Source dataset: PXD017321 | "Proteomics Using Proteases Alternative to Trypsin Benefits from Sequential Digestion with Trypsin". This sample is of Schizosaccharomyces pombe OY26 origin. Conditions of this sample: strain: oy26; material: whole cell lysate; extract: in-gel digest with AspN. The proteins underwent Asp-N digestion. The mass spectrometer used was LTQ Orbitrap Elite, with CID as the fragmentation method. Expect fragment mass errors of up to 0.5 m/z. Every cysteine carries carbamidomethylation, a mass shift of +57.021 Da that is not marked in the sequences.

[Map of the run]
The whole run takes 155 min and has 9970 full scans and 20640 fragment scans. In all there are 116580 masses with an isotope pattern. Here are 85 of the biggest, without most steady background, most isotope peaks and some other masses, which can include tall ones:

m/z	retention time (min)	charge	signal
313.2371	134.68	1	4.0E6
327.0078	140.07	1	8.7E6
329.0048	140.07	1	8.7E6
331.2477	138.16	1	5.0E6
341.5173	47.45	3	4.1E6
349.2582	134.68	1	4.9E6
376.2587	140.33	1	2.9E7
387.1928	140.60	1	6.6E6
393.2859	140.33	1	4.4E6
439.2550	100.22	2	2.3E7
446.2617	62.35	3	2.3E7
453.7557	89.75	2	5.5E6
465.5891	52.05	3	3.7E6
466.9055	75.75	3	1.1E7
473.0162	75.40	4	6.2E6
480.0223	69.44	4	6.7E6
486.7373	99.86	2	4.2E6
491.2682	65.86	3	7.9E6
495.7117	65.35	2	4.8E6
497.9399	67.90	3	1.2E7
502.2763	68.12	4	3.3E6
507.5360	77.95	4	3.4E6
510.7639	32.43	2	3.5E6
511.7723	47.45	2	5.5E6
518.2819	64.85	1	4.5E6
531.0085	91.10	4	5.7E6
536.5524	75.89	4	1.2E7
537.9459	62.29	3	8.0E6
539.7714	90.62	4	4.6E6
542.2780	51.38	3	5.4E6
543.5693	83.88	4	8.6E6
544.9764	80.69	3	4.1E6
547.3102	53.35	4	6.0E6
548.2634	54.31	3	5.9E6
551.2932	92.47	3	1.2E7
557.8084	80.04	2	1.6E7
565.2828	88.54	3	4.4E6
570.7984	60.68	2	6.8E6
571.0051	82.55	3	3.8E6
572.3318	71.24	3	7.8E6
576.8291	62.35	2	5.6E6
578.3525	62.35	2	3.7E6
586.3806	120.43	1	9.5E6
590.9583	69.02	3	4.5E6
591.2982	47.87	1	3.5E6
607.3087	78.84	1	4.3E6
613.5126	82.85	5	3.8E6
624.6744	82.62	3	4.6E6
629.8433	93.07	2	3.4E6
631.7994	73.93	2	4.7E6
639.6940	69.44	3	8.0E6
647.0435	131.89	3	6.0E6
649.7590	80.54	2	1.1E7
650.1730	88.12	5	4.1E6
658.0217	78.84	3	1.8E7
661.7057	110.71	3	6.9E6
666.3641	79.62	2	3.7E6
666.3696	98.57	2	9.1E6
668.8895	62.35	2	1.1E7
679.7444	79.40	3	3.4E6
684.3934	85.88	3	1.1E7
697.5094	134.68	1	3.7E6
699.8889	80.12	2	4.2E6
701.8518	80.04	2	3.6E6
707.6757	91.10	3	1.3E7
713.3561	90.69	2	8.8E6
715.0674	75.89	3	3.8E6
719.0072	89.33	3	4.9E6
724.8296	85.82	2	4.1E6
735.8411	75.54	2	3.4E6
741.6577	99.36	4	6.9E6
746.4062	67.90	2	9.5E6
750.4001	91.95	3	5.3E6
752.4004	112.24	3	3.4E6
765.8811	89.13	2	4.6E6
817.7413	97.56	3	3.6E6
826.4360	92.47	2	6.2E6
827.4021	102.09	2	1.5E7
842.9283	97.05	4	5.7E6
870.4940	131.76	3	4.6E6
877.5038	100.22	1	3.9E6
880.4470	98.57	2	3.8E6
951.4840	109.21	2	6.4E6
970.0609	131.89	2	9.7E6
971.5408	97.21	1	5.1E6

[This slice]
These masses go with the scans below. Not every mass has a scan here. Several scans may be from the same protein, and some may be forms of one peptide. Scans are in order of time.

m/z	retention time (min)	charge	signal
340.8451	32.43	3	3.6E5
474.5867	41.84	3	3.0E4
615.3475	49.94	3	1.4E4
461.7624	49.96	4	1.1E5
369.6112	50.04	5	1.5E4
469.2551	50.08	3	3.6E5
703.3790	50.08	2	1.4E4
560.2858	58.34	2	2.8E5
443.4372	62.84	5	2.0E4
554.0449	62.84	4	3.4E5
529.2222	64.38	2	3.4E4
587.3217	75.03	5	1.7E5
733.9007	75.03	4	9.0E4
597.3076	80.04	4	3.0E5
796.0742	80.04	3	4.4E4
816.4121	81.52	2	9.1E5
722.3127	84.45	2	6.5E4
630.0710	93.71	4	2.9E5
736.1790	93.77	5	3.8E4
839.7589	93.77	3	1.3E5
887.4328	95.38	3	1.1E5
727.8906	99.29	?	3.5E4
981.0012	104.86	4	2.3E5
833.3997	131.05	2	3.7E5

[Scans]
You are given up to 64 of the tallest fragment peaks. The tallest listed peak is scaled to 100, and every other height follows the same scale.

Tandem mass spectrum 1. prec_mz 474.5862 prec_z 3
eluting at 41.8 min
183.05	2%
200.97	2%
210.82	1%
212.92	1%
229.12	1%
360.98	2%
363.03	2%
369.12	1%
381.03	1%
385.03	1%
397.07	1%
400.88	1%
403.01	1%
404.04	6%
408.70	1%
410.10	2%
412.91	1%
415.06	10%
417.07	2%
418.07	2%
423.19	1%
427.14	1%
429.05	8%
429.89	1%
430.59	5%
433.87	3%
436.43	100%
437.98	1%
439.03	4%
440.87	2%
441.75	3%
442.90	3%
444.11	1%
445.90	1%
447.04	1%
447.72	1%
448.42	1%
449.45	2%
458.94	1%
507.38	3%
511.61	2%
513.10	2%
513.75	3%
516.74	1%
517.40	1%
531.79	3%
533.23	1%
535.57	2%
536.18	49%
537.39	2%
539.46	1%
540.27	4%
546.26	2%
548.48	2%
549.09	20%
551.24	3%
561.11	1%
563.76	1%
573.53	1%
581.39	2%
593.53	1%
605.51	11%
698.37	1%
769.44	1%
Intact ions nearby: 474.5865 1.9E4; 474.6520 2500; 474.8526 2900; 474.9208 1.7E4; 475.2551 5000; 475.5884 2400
Fragment annotation:
- 551.24: y4
- 549.09: y9^2
- 605.51: y10^2
- 404.04: y10^3
- 507.38: b5-H2O
- 436.43: b8^2 or y11^3
Candidates:
#1 DPLAKKAFQKEM(ox), 99%
Source protein: Probable UTP--glucose-1-phosphate uridylyltransferase (fyu1, P78811)

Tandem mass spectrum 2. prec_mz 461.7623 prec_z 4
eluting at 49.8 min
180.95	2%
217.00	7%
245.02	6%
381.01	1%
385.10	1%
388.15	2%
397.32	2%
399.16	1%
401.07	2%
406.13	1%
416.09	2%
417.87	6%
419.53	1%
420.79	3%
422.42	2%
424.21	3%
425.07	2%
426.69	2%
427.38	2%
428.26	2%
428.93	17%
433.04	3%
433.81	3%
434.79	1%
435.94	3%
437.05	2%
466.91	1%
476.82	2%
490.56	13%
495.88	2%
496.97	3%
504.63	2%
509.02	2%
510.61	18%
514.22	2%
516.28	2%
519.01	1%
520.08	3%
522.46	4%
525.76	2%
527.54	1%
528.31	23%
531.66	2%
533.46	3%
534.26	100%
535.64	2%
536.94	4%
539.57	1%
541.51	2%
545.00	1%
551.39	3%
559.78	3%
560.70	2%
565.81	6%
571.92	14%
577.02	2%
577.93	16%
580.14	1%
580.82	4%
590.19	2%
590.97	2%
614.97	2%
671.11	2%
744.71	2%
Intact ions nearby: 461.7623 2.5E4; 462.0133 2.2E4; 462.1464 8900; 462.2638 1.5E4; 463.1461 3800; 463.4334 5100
Fragment annotation:
- 509.02: y8^2
- 510.61: y13^3
- 534.26: y14^3
- 245.02: b2
- 571.92: b15^3
- 217.00: a2
Candidates:
#1 DEATAKVIKKYEAHKI, 99%
Source protein: Probable UTP--glucose-1-phosphate uridylyltransferase (fyu1, P78811)

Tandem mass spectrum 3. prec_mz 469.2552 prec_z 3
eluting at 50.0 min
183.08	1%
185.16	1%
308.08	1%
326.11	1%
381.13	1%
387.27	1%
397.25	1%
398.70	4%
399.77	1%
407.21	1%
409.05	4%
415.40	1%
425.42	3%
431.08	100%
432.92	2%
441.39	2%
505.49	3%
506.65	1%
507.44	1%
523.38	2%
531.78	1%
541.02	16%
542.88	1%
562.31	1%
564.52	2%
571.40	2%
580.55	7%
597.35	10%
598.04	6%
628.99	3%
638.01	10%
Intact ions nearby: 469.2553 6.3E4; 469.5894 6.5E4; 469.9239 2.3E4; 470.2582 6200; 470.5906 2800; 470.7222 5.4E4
Compared with scan 1, the neutral mass is about 15.99 Da lighter. Moved by the same mass, divided by the ion's charge: that scan's y9^2 to 541.02, y10^2 to 597.35, y10^3 to 398.70.
Fragment annotation:
- 505.49: y8^2
- 541.02: y9^2
- 597.35: y10^2
- 398.70: y10^3
- 431.08: y11^3
- 564.52: b10^2
- 628.99: b11^2
Candidates:
#1 DPLAKKAFQKEM, 99%
Source protein: Probable UTP--glucose-1-phosphate uridylyltransferase (fyu1, P78811)

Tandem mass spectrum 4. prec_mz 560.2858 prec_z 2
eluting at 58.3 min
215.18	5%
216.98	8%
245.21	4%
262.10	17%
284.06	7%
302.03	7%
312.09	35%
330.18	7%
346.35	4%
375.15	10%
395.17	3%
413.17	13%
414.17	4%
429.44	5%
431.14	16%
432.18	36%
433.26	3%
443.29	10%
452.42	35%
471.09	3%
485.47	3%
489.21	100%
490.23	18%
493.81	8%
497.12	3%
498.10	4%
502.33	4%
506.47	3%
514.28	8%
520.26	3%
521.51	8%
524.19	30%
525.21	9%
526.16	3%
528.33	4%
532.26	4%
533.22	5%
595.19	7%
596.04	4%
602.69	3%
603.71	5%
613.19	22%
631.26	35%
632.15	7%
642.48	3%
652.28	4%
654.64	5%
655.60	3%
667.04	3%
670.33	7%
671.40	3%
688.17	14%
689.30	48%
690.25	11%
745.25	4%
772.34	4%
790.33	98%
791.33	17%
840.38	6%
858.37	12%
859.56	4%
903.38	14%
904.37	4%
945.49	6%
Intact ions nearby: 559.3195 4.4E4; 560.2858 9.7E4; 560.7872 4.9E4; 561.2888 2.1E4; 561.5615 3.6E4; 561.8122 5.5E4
Fragment annotation:
- 262.10: y2
- 375.15: y3
- 432.18: y4
- 489.21: y5
- 689.30: y7
- 790.33: y8
- 903.38: y9
- 452.42: y9^2
- 216.98: b2
- 330.18: b3
- 431.14: b4
- 631.26: b6
- 688.17: b7
- 745.25: b8
- 858.37: b9
- 945.49: b10
- 772.34: y8-H2O
- 443.29: y9-H2O^2
- 312.09: b3-H2O
- 413.17: b4-H2O
- 613.19: b6-H2O
- 670.33: b7-H2O
- 840.38: b9-H2O
- 302.03: a3
- 433.26: y4 13C
- 490.23: y5 13C
- 632.15: b6 13C
- 671.40: b7-H2O 13C
- 690.25: y7 13C
- 791.33: y8 13C
- 859.56: b9 13C
- 904.37: y9 13C
Candidates:
#1 DTITEAGGLSR, 99%
Source protein: Probable UTP--glucose-1-phosphate uridylyltransferase (fyu1, P78811)

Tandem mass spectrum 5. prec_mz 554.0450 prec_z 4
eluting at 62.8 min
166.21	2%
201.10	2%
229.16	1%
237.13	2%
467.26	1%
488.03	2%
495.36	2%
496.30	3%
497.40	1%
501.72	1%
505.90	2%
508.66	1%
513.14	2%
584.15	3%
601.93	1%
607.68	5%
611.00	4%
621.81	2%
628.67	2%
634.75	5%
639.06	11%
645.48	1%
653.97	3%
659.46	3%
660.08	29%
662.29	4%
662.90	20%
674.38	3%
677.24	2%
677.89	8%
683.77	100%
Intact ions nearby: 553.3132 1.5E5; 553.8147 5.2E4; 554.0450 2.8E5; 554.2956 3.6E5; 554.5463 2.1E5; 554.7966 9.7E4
Fragment annotation:
- 166.21: y1
- 639.06: y17^3
- 660.08: b18^3
- 683.77: b19^3
- 201.10: a2
Candidates:
#1 DLAPRPLGRQHSKSQSAFAF, 90%
Source protein: Probable UTP--glucose-1-phosphate uridylyltransferase (fyu1, P78811)

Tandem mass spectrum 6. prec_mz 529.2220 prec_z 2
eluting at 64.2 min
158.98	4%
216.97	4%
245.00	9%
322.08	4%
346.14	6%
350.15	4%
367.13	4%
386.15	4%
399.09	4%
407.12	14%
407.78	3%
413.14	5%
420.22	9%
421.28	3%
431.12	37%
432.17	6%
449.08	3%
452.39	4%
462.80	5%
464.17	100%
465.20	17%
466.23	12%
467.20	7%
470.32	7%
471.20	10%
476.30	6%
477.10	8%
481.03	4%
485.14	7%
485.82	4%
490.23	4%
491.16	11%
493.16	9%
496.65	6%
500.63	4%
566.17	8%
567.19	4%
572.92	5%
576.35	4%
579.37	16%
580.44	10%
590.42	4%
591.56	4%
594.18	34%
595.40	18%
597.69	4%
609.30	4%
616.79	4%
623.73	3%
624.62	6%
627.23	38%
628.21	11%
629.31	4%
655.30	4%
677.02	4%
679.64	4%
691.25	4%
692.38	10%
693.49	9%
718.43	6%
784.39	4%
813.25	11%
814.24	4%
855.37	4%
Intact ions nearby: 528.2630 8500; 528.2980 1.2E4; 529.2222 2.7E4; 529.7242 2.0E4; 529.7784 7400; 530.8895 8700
Fragment annotation:
- 367.13: y4
- 464.17: y5
- 627.23: y6
- 813.25: y7
- 407.12: y7^2
- 245.00: b2
- 431.12: b3
- 594.18: b4
- 691.25: b5
- 413.14: b3-H2O
- 216.97: a2
- 566.17: a4
- 158.98: Imm-W
- 432.17: b3 13C
- 465.20: y5 13C
- 628.21: y6 13C
- 814.24: y7 13C
Candidates:
#1 DEWYPPGHG, 95%
Source protein: Probable UTP--glucose-1-phosphate uridylyltransferase (fyu1, P78811)

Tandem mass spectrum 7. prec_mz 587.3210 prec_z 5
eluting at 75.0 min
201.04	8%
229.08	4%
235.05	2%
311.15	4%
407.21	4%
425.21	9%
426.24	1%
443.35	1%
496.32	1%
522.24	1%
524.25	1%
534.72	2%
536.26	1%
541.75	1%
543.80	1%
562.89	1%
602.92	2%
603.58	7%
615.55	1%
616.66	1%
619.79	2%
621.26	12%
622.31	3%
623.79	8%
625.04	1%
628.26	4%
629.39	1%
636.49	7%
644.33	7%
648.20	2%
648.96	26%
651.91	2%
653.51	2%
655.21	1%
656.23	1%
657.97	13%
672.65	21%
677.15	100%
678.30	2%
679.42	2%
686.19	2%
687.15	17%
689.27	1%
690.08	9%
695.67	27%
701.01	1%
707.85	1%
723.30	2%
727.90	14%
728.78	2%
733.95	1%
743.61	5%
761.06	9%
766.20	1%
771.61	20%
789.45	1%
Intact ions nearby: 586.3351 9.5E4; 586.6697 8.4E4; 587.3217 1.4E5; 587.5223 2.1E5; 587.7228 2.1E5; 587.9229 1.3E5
Fragment annotation:
- 425.21: y4
- 621.26: y6
- 229.08: b2
- 771.61: b19^3
- 407.21: y4-H2O
- 686.19: b6-H2O
- 201.04: a2
- 426.24: y4 13C
- 622.31: y6 13C
Candidates:
#1 DILTFNQSRYPRVHKETLLPVPHTA, 90%
Source protein: Probable UTP--glucose-1-phosphate uridylyltransferase (fyu1, P78811)

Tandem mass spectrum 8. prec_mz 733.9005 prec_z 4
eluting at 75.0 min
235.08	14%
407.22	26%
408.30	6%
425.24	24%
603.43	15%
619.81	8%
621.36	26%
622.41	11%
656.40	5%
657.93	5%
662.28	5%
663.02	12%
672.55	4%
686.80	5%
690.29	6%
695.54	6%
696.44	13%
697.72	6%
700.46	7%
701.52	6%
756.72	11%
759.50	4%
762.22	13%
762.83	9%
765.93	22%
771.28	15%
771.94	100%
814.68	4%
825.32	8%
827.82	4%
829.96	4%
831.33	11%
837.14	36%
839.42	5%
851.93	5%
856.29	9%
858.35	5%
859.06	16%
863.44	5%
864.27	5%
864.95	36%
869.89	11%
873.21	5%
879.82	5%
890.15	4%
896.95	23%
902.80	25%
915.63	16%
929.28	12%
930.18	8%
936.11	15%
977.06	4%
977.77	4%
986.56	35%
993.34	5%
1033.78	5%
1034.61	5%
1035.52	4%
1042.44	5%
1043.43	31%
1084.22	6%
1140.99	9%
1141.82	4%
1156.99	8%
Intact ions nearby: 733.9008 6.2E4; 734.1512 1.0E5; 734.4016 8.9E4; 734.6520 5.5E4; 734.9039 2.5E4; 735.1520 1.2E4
Fragment annotation:
- 425.24: y4
- 621.36: y6
- 1043.43: b17^2
- 1156.99: b19^2
- 837.14: b21^3
- 407.22: y4-H2O
- 603.43: y11^2 or y6-H2O
- 864.95: b14^2 or y22^3
- 408.30: y4-H2O 13C
- 622.41: y6 13C
Candidates:
#1 DILTFNQSRYPRVHKETLLPVPHTA, 90%
Source protein: Probable UTP--glucose-1-phosphate uridylyltransferase (fyu1, P78811)

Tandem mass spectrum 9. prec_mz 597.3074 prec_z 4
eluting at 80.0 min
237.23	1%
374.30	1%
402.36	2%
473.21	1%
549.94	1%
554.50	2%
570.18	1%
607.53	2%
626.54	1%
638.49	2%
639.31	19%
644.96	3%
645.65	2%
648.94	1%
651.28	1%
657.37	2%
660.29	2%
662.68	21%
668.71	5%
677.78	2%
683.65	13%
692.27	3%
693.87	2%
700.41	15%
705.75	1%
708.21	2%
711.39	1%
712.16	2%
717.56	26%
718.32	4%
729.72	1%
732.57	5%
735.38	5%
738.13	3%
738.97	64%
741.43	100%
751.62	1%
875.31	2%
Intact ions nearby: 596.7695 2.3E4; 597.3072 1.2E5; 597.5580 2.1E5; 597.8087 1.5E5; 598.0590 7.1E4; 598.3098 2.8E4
Fragment annotation:
- 700.41: y19^3
- 639.31: b11^2
- 644.96: b17^3
- 741.43: b20^3
- 662.68: y18^3 or b18-H2O^3
- 717.56: b19^3 or y13-NH3^2
Candidates:
#1 (ac)-MDLAPRPLGRQHSKSQSAFAF, 99%
Source protein: Probable UTP--glucose-1-phosphate uridylyltransferase (fyu1, P78811)

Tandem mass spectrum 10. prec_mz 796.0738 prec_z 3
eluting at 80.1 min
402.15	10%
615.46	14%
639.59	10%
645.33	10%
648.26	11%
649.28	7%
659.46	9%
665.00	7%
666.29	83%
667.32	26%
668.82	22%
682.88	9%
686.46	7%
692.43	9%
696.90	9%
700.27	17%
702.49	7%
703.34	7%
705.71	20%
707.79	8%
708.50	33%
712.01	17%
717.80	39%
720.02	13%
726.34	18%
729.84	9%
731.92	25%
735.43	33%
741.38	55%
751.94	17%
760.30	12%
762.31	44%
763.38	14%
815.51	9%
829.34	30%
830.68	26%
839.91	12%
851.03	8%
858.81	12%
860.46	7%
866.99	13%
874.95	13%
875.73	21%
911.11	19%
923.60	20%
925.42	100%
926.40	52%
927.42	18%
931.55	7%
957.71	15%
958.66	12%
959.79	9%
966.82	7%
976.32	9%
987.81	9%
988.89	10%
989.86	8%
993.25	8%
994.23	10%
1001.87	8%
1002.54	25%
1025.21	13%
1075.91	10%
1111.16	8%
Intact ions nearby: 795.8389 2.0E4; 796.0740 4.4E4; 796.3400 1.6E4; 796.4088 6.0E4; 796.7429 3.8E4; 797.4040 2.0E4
The same neutral mass as scan 9, in a different charge state and at about the same time. Recurring here: that scan's b11^2, b20^3 and y19^3.
Fragment annotation:
- 700.27: y19^3
- 402.15: b3
- 726.34: b6
- 639.59: b11^2
- 707.79: b12^2
- 815.51: b14^2
- 966.82: b17^2
- 1075.91: b19^2
- 717.80: b19^3
- 1111.16: b20^2
- 741.38: b20^3
- 957.71: y17^2 or b17-H2O^2
- 993.25: y18^2 or b18-H2O^2
Candidates:
#1 (ac)-MDLAPRPLGRQHSKSQSAFAF, 99%
Source protein: Probable UTP--glucose-1-phosphate uridylyltransferase (fyu1, P78811)

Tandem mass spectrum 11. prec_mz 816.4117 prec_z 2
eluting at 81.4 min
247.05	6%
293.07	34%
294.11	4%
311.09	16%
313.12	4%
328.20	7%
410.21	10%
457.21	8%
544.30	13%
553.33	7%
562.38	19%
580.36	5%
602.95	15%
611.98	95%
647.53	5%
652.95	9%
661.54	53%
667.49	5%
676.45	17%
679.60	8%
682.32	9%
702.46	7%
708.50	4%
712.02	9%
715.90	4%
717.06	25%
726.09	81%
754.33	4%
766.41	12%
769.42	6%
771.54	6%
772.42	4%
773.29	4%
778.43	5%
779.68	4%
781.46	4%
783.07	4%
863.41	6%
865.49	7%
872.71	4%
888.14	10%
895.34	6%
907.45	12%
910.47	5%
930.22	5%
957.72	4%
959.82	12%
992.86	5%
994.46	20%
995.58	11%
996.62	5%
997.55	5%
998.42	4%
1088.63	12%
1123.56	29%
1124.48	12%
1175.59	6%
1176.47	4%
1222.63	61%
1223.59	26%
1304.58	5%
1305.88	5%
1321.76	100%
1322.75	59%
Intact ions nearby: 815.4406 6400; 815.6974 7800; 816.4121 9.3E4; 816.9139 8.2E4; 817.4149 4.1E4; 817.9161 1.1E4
Fragment annotation:
- 311.09: y2
- 410.21: y3
- 766.41: y6
- 863.41: y7
- 1088.63: y9
- 1175.59: y10
- 652.95: y11^2
- 702.46: y12^2
- 328.20: b3
- 457.21: b4
- 544.30: b5
- 769.42: b7
- 995.58: b9
- 1123.56: b10
- 562.38: b10^2
- 1222.63: b11
- 611.98: b11^2
- 1321.76: b12
- 661.54: b12^2
- 726.09: b13^2
- 717.06: b13-H2O^2
- 996.62: b9 13C
- 1124.48: b10 13C
- 1176.47: y10 13C
- 1223.59: b11 13C
- 1322.75: b12 13C
Candidates:
#1 DLVESPKPEQVVEY, 99%
Source protein: Probable UTP--glucose-1-phosphate uridylyltransferase (fyu1, P78811)

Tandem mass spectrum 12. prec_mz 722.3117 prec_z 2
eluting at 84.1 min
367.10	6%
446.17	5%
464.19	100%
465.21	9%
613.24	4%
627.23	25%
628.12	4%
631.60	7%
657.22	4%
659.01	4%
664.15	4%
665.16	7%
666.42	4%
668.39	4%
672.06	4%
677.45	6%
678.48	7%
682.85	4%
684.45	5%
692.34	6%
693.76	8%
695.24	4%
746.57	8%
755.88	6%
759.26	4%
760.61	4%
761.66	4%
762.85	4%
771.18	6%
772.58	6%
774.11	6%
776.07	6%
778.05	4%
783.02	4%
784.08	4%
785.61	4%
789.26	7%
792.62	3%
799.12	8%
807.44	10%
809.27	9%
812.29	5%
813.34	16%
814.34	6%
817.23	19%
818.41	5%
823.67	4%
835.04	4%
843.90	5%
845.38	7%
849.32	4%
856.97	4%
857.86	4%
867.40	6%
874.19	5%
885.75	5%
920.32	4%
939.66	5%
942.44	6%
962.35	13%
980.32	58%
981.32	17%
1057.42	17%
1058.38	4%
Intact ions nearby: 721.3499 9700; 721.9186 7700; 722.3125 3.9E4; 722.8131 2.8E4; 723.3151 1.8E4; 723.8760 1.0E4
Relative to scan 6, the neutral mass is about 386.18 Da heavier. The peaks in common include that scan's y4, y5, y6 and y7. Shifted by that mass: scan 6's b3 to 817.23 (b7 here), b4 to 980.32 (b8 here).
Fragment annotation:
- 367.10: y4
- 464.19: y5
- 627.23: y6
- 813.34: y7
- 942.44: y8
- 1057.42: y9
- 817.23: b7
- 980.32: b8
- 446.17: y5-H2O
- 613.24: b6-H2O
- 962.35: b8-H2O
- 465.21: y5 13C
- 628.12: y6 13C
- 814.34: y7 13C
- 818.41: b7 13C
- 981.32: b8 13C
- 1058.38: y9 13C
Candidates:
#1 DSAIDEWYPPGHG, 99%
Source protein: Probable UTP--glucose-1-phosphate uridylyltransferase (fyu1, P78811)

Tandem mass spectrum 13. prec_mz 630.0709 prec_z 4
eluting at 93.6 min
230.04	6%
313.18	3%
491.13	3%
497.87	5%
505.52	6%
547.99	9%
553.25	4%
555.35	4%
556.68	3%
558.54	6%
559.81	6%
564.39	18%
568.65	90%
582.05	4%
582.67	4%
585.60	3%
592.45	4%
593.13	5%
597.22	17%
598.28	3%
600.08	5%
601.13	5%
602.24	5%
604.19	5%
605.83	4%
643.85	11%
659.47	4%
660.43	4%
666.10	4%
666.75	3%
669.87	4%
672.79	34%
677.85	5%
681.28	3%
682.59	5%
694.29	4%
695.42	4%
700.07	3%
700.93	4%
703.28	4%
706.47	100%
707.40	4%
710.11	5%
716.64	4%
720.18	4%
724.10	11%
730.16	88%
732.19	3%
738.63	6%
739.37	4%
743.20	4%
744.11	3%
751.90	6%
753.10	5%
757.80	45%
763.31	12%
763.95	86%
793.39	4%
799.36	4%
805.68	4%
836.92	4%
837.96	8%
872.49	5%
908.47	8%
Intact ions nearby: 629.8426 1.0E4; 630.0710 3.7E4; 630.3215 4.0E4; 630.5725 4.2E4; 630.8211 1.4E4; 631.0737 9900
Fragment annotation:
- 908.47: y17^2
- 672.79: y19^3
- 706.47: y20^3
- 730.16: y21^3
- 763.31: y22^3
- 230.04: b2
- 703.28: b7
Candidates:
#1 DNTATSIAASTMKNELNHLASTVK, 99%
Source protein: Probable UTP--glucose-1-phosphate uridylyltransferase (fyu1, P78811)

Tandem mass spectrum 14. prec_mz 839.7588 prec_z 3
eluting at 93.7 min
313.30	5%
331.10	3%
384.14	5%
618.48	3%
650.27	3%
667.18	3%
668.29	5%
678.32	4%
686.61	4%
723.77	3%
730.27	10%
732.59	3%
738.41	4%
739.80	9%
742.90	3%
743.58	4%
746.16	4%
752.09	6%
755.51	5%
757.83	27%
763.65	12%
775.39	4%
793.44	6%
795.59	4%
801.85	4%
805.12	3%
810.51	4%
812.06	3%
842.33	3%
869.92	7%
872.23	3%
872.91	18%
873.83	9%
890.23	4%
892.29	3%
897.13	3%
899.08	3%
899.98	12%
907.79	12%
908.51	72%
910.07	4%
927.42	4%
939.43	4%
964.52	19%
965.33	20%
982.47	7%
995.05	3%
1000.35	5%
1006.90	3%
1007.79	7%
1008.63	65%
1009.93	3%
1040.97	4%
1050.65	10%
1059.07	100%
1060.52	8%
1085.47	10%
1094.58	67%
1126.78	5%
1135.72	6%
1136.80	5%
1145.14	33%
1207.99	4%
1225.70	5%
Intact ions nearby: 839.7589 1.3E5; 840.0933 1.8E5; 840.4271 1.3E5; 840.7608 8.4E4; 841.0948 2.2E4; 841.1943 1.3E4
Fragment annotation:
- 618.48: y6
- 755.51: y7
- 1225.70: y11
- 793.44: y14^2
- 907.79: y17^2
- 763.65: y22^3
- 331.10: b3
- 872.91: y16^2 or b17-H2O^2
- 964.52: y18^2 or y9-H2O
Candidates:
#1 DNTATSIAASTMKNELNHLASTVK, 99%
Source protein: Probable UTP--glucose-1-phosphate uridylyltransferase (fyu1, P78811)

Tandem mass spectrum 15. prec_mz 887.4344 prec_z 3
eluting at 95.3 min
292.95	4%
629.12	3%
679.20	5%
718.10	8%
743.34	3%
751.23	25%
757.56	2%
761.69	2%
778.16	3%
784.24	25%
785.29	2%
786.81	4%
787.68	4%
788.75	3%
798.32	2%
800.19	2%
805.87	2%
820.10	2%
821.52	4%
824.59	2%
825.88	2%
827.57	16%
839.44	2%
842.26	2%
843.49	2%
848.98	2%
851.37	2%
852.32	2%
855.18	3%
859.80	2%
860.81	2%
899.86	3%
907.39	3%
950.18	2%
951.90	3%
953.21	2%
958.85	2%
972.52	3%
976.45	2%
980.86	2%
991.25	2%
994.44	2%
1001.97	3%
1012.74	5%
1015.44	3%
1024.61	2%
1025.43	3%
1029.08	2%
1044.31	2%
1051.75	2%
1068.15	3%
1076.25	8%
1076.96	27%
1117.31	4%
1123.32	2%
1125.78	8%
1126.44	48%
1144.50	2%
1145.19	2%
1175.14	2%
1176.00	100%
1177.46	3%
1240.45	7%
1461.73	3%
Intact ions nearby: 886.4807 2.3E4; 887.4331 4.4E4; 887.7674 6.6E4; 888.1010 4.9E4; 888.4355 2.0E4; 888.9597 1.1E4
Fragment annotation:
- 843.49: b8
- 1144.50: b10
- 743.34: b13^2
- 786.81: b14^2
- 1012.74: b18^2
- 1076.96: b19^2
- 718.10: b19^3
- 751.23: b20^3
- 1176.00: b21^2
- 784.24: b21^3
- 1126.44: b20^2 or b10-H2O
Candidates:
#1 DARGSEINWDLVESPKPEQVVEY, 99%
Source protein: Probable UTP--glucose-1-phosphate uridylyltransferase (fyu1, P78811)

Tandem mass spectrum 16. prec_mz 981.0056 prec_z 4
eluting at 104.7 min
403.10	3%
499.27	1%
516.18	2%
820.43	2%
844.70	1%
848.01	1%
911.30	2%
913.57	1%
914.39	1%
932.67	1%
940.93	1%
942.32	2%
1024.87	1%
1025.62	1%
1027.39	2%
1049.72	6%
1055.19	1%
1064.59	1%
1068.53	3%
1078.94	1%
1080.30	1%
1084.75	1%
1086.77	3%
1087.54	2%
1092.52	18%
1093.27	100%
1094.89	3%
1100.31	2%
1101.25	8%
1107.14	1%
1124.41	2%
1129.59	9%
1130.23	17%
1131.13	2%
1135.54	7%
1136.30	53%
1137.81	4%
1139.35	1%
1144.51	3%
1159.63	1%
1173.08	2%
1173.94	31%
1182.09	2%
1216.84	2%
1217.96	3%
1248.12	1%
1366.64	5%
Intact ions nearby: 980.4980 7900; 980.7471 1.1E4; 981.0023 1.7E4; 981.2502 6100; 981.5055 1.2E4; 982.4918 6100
Fragment annotation:
- 911.30: y16^2
- 1049.72: y28^3
- 1173.94: y32^3
- 1144.51: b22^2
- 1129.59: b32^3
- 1135.54: b22-H2O^2
Candidates:
#1 DNTATSIAASTM(ox)KNELNHLASTVKDPLAKKAFQKEM via the M+1 peak, 45%
#2 DNTATSIAASTMKNELNHLASTVKDPLAKKAFQKEM(ox) via the M+1 peak, 15%
#3 something unlisted, 40%
Source protein: Probable UTP--glucose-1-phosphate uridylyltransferase (fyu1, P78811), if the peptide is right

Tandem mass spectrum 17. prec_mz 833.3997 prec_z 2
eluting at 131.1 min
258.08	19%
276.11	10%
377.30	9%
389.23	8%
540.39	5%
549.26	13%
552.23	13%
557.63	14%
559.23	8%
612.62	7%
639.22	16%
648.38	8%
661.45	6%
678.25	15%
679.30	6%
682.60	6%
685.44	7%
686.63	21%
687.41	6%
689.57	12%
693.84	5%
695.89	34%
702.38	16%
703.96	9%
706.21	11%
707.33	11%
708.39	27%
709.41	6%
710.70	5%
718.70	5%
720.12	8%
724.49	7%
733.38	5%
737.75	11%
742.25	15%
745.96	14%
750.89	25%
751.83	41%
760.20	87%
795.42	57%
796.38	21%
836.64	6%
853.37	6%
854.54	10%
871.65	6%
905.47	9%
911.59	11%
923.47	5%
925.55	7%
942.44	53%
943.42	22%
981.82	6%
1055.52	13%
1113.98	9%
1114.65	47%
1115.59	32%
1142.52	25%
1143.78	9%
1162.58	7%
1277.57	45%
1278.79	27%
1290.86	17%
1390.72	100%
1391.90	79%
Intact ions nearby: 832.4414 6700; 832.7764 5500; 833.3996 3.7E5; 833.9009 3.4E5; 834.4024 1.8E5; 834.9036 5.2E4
Fragment annotation:
- 276.11: y2
- 389.23: y3
- 552.23: y4
- 708.39: y5
- 795.42: y6
- 942.44: y7
- 1055.52: y8
- 1142.52: y9
- 377.30: b3
- 724.49: b6
- 1114.65: b9
- 1277.57: b10
- 1390.72: b11
- 695.89: b11^2
- 760.20: b12^2
- 258.08: y2-H2O
- 925.55: y7-NH3
- 853.37: b7-H2O
- 709.41: y5 13C
- 796.38: y6 13C
- 943.42: y7 13C
- 1115.59: b9 13C
- 1391.90: b11 13C
Candidates:
#1 DNFFSLFSRYLQE, 99%
Source protein: Probable UTP--glucose-1-phosphate uridylyltransferase (fyu1, P78811)

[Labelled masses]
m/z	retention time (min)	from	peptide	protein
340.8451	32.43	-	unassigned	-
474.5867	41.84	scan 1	DPLAKKAFQKEM(ox)	fyu1
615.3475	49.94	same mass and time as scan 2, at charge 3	DEATAKVIKKYEAHKI	fyu1
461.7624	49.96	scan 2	DEATAKVIKKYEAHKI	fyu1
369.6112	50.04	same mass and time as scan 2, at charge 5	DEATAKVIKKYEAHKI	fyu1
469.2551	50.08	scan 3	DPLAKKAFQKEM	fyu1
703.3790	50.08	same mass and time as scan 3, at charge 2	DPLAKKAFQKEM	fyu1
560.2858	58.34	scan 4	DTITEAGGLSR	fyu1
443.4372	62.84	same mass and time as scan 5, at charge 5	DLAPRPLGRQHSKSQSAFAF	fyu1
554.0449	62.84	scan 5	DLAPRPLGRQHSKSQSAFAF	fyu1
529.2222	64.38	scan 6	DEWYPPGHG	fyu1
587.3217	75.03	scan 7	DILTFNQSRYPRVHKETLLPVPHTA	fyu1
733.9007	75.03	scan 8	DILTFNQSRYPRVHKETLLPVPHTA	fyu1
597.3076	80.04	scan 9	(ac)-MDLAPRPLGRQHSKSQSAFAF	fyu1
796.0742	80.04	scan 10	(ac)-MDLAPRPLGRQHSKSQSAFAF	fyu1
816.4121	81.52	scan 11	DLVESPKPEQVVEY	fyu1
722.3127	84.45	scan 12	DSAIDEWYPPGHG	fyu1
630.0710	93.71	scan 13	DNTATSIAASTMKNELNHLASTVK	fyu1
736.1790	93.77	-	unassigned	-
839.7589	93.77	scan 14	DNTATSIAASTMKNELNHLASTVK	fyu1
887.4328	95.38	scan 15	DARGSEINWDLVESPKPEQVVEY	fyu1
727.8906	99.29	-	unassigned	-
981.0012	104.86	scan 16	DNTATSIAASTM(ox)KNELNHLASTVKDPLAKKAFQKEM via the M+1 peak (only a guess)	fyu1, if the peptide is right
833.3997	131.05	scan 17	DNFFSLFSRYLQE	fyu1

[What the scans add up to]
- Scans 1, 2, 3, 4, 5, 6, 7, 8, 9, 10, 11, 12, 13, 14, 15 and 17: 12 peptides of Probable UTP--glucose-1-phosphate uridylyltransferase (fyu1, P78811). These scans cover residues 1-104 and 170-223 of its 506 residues. Scan 16 may belong here too.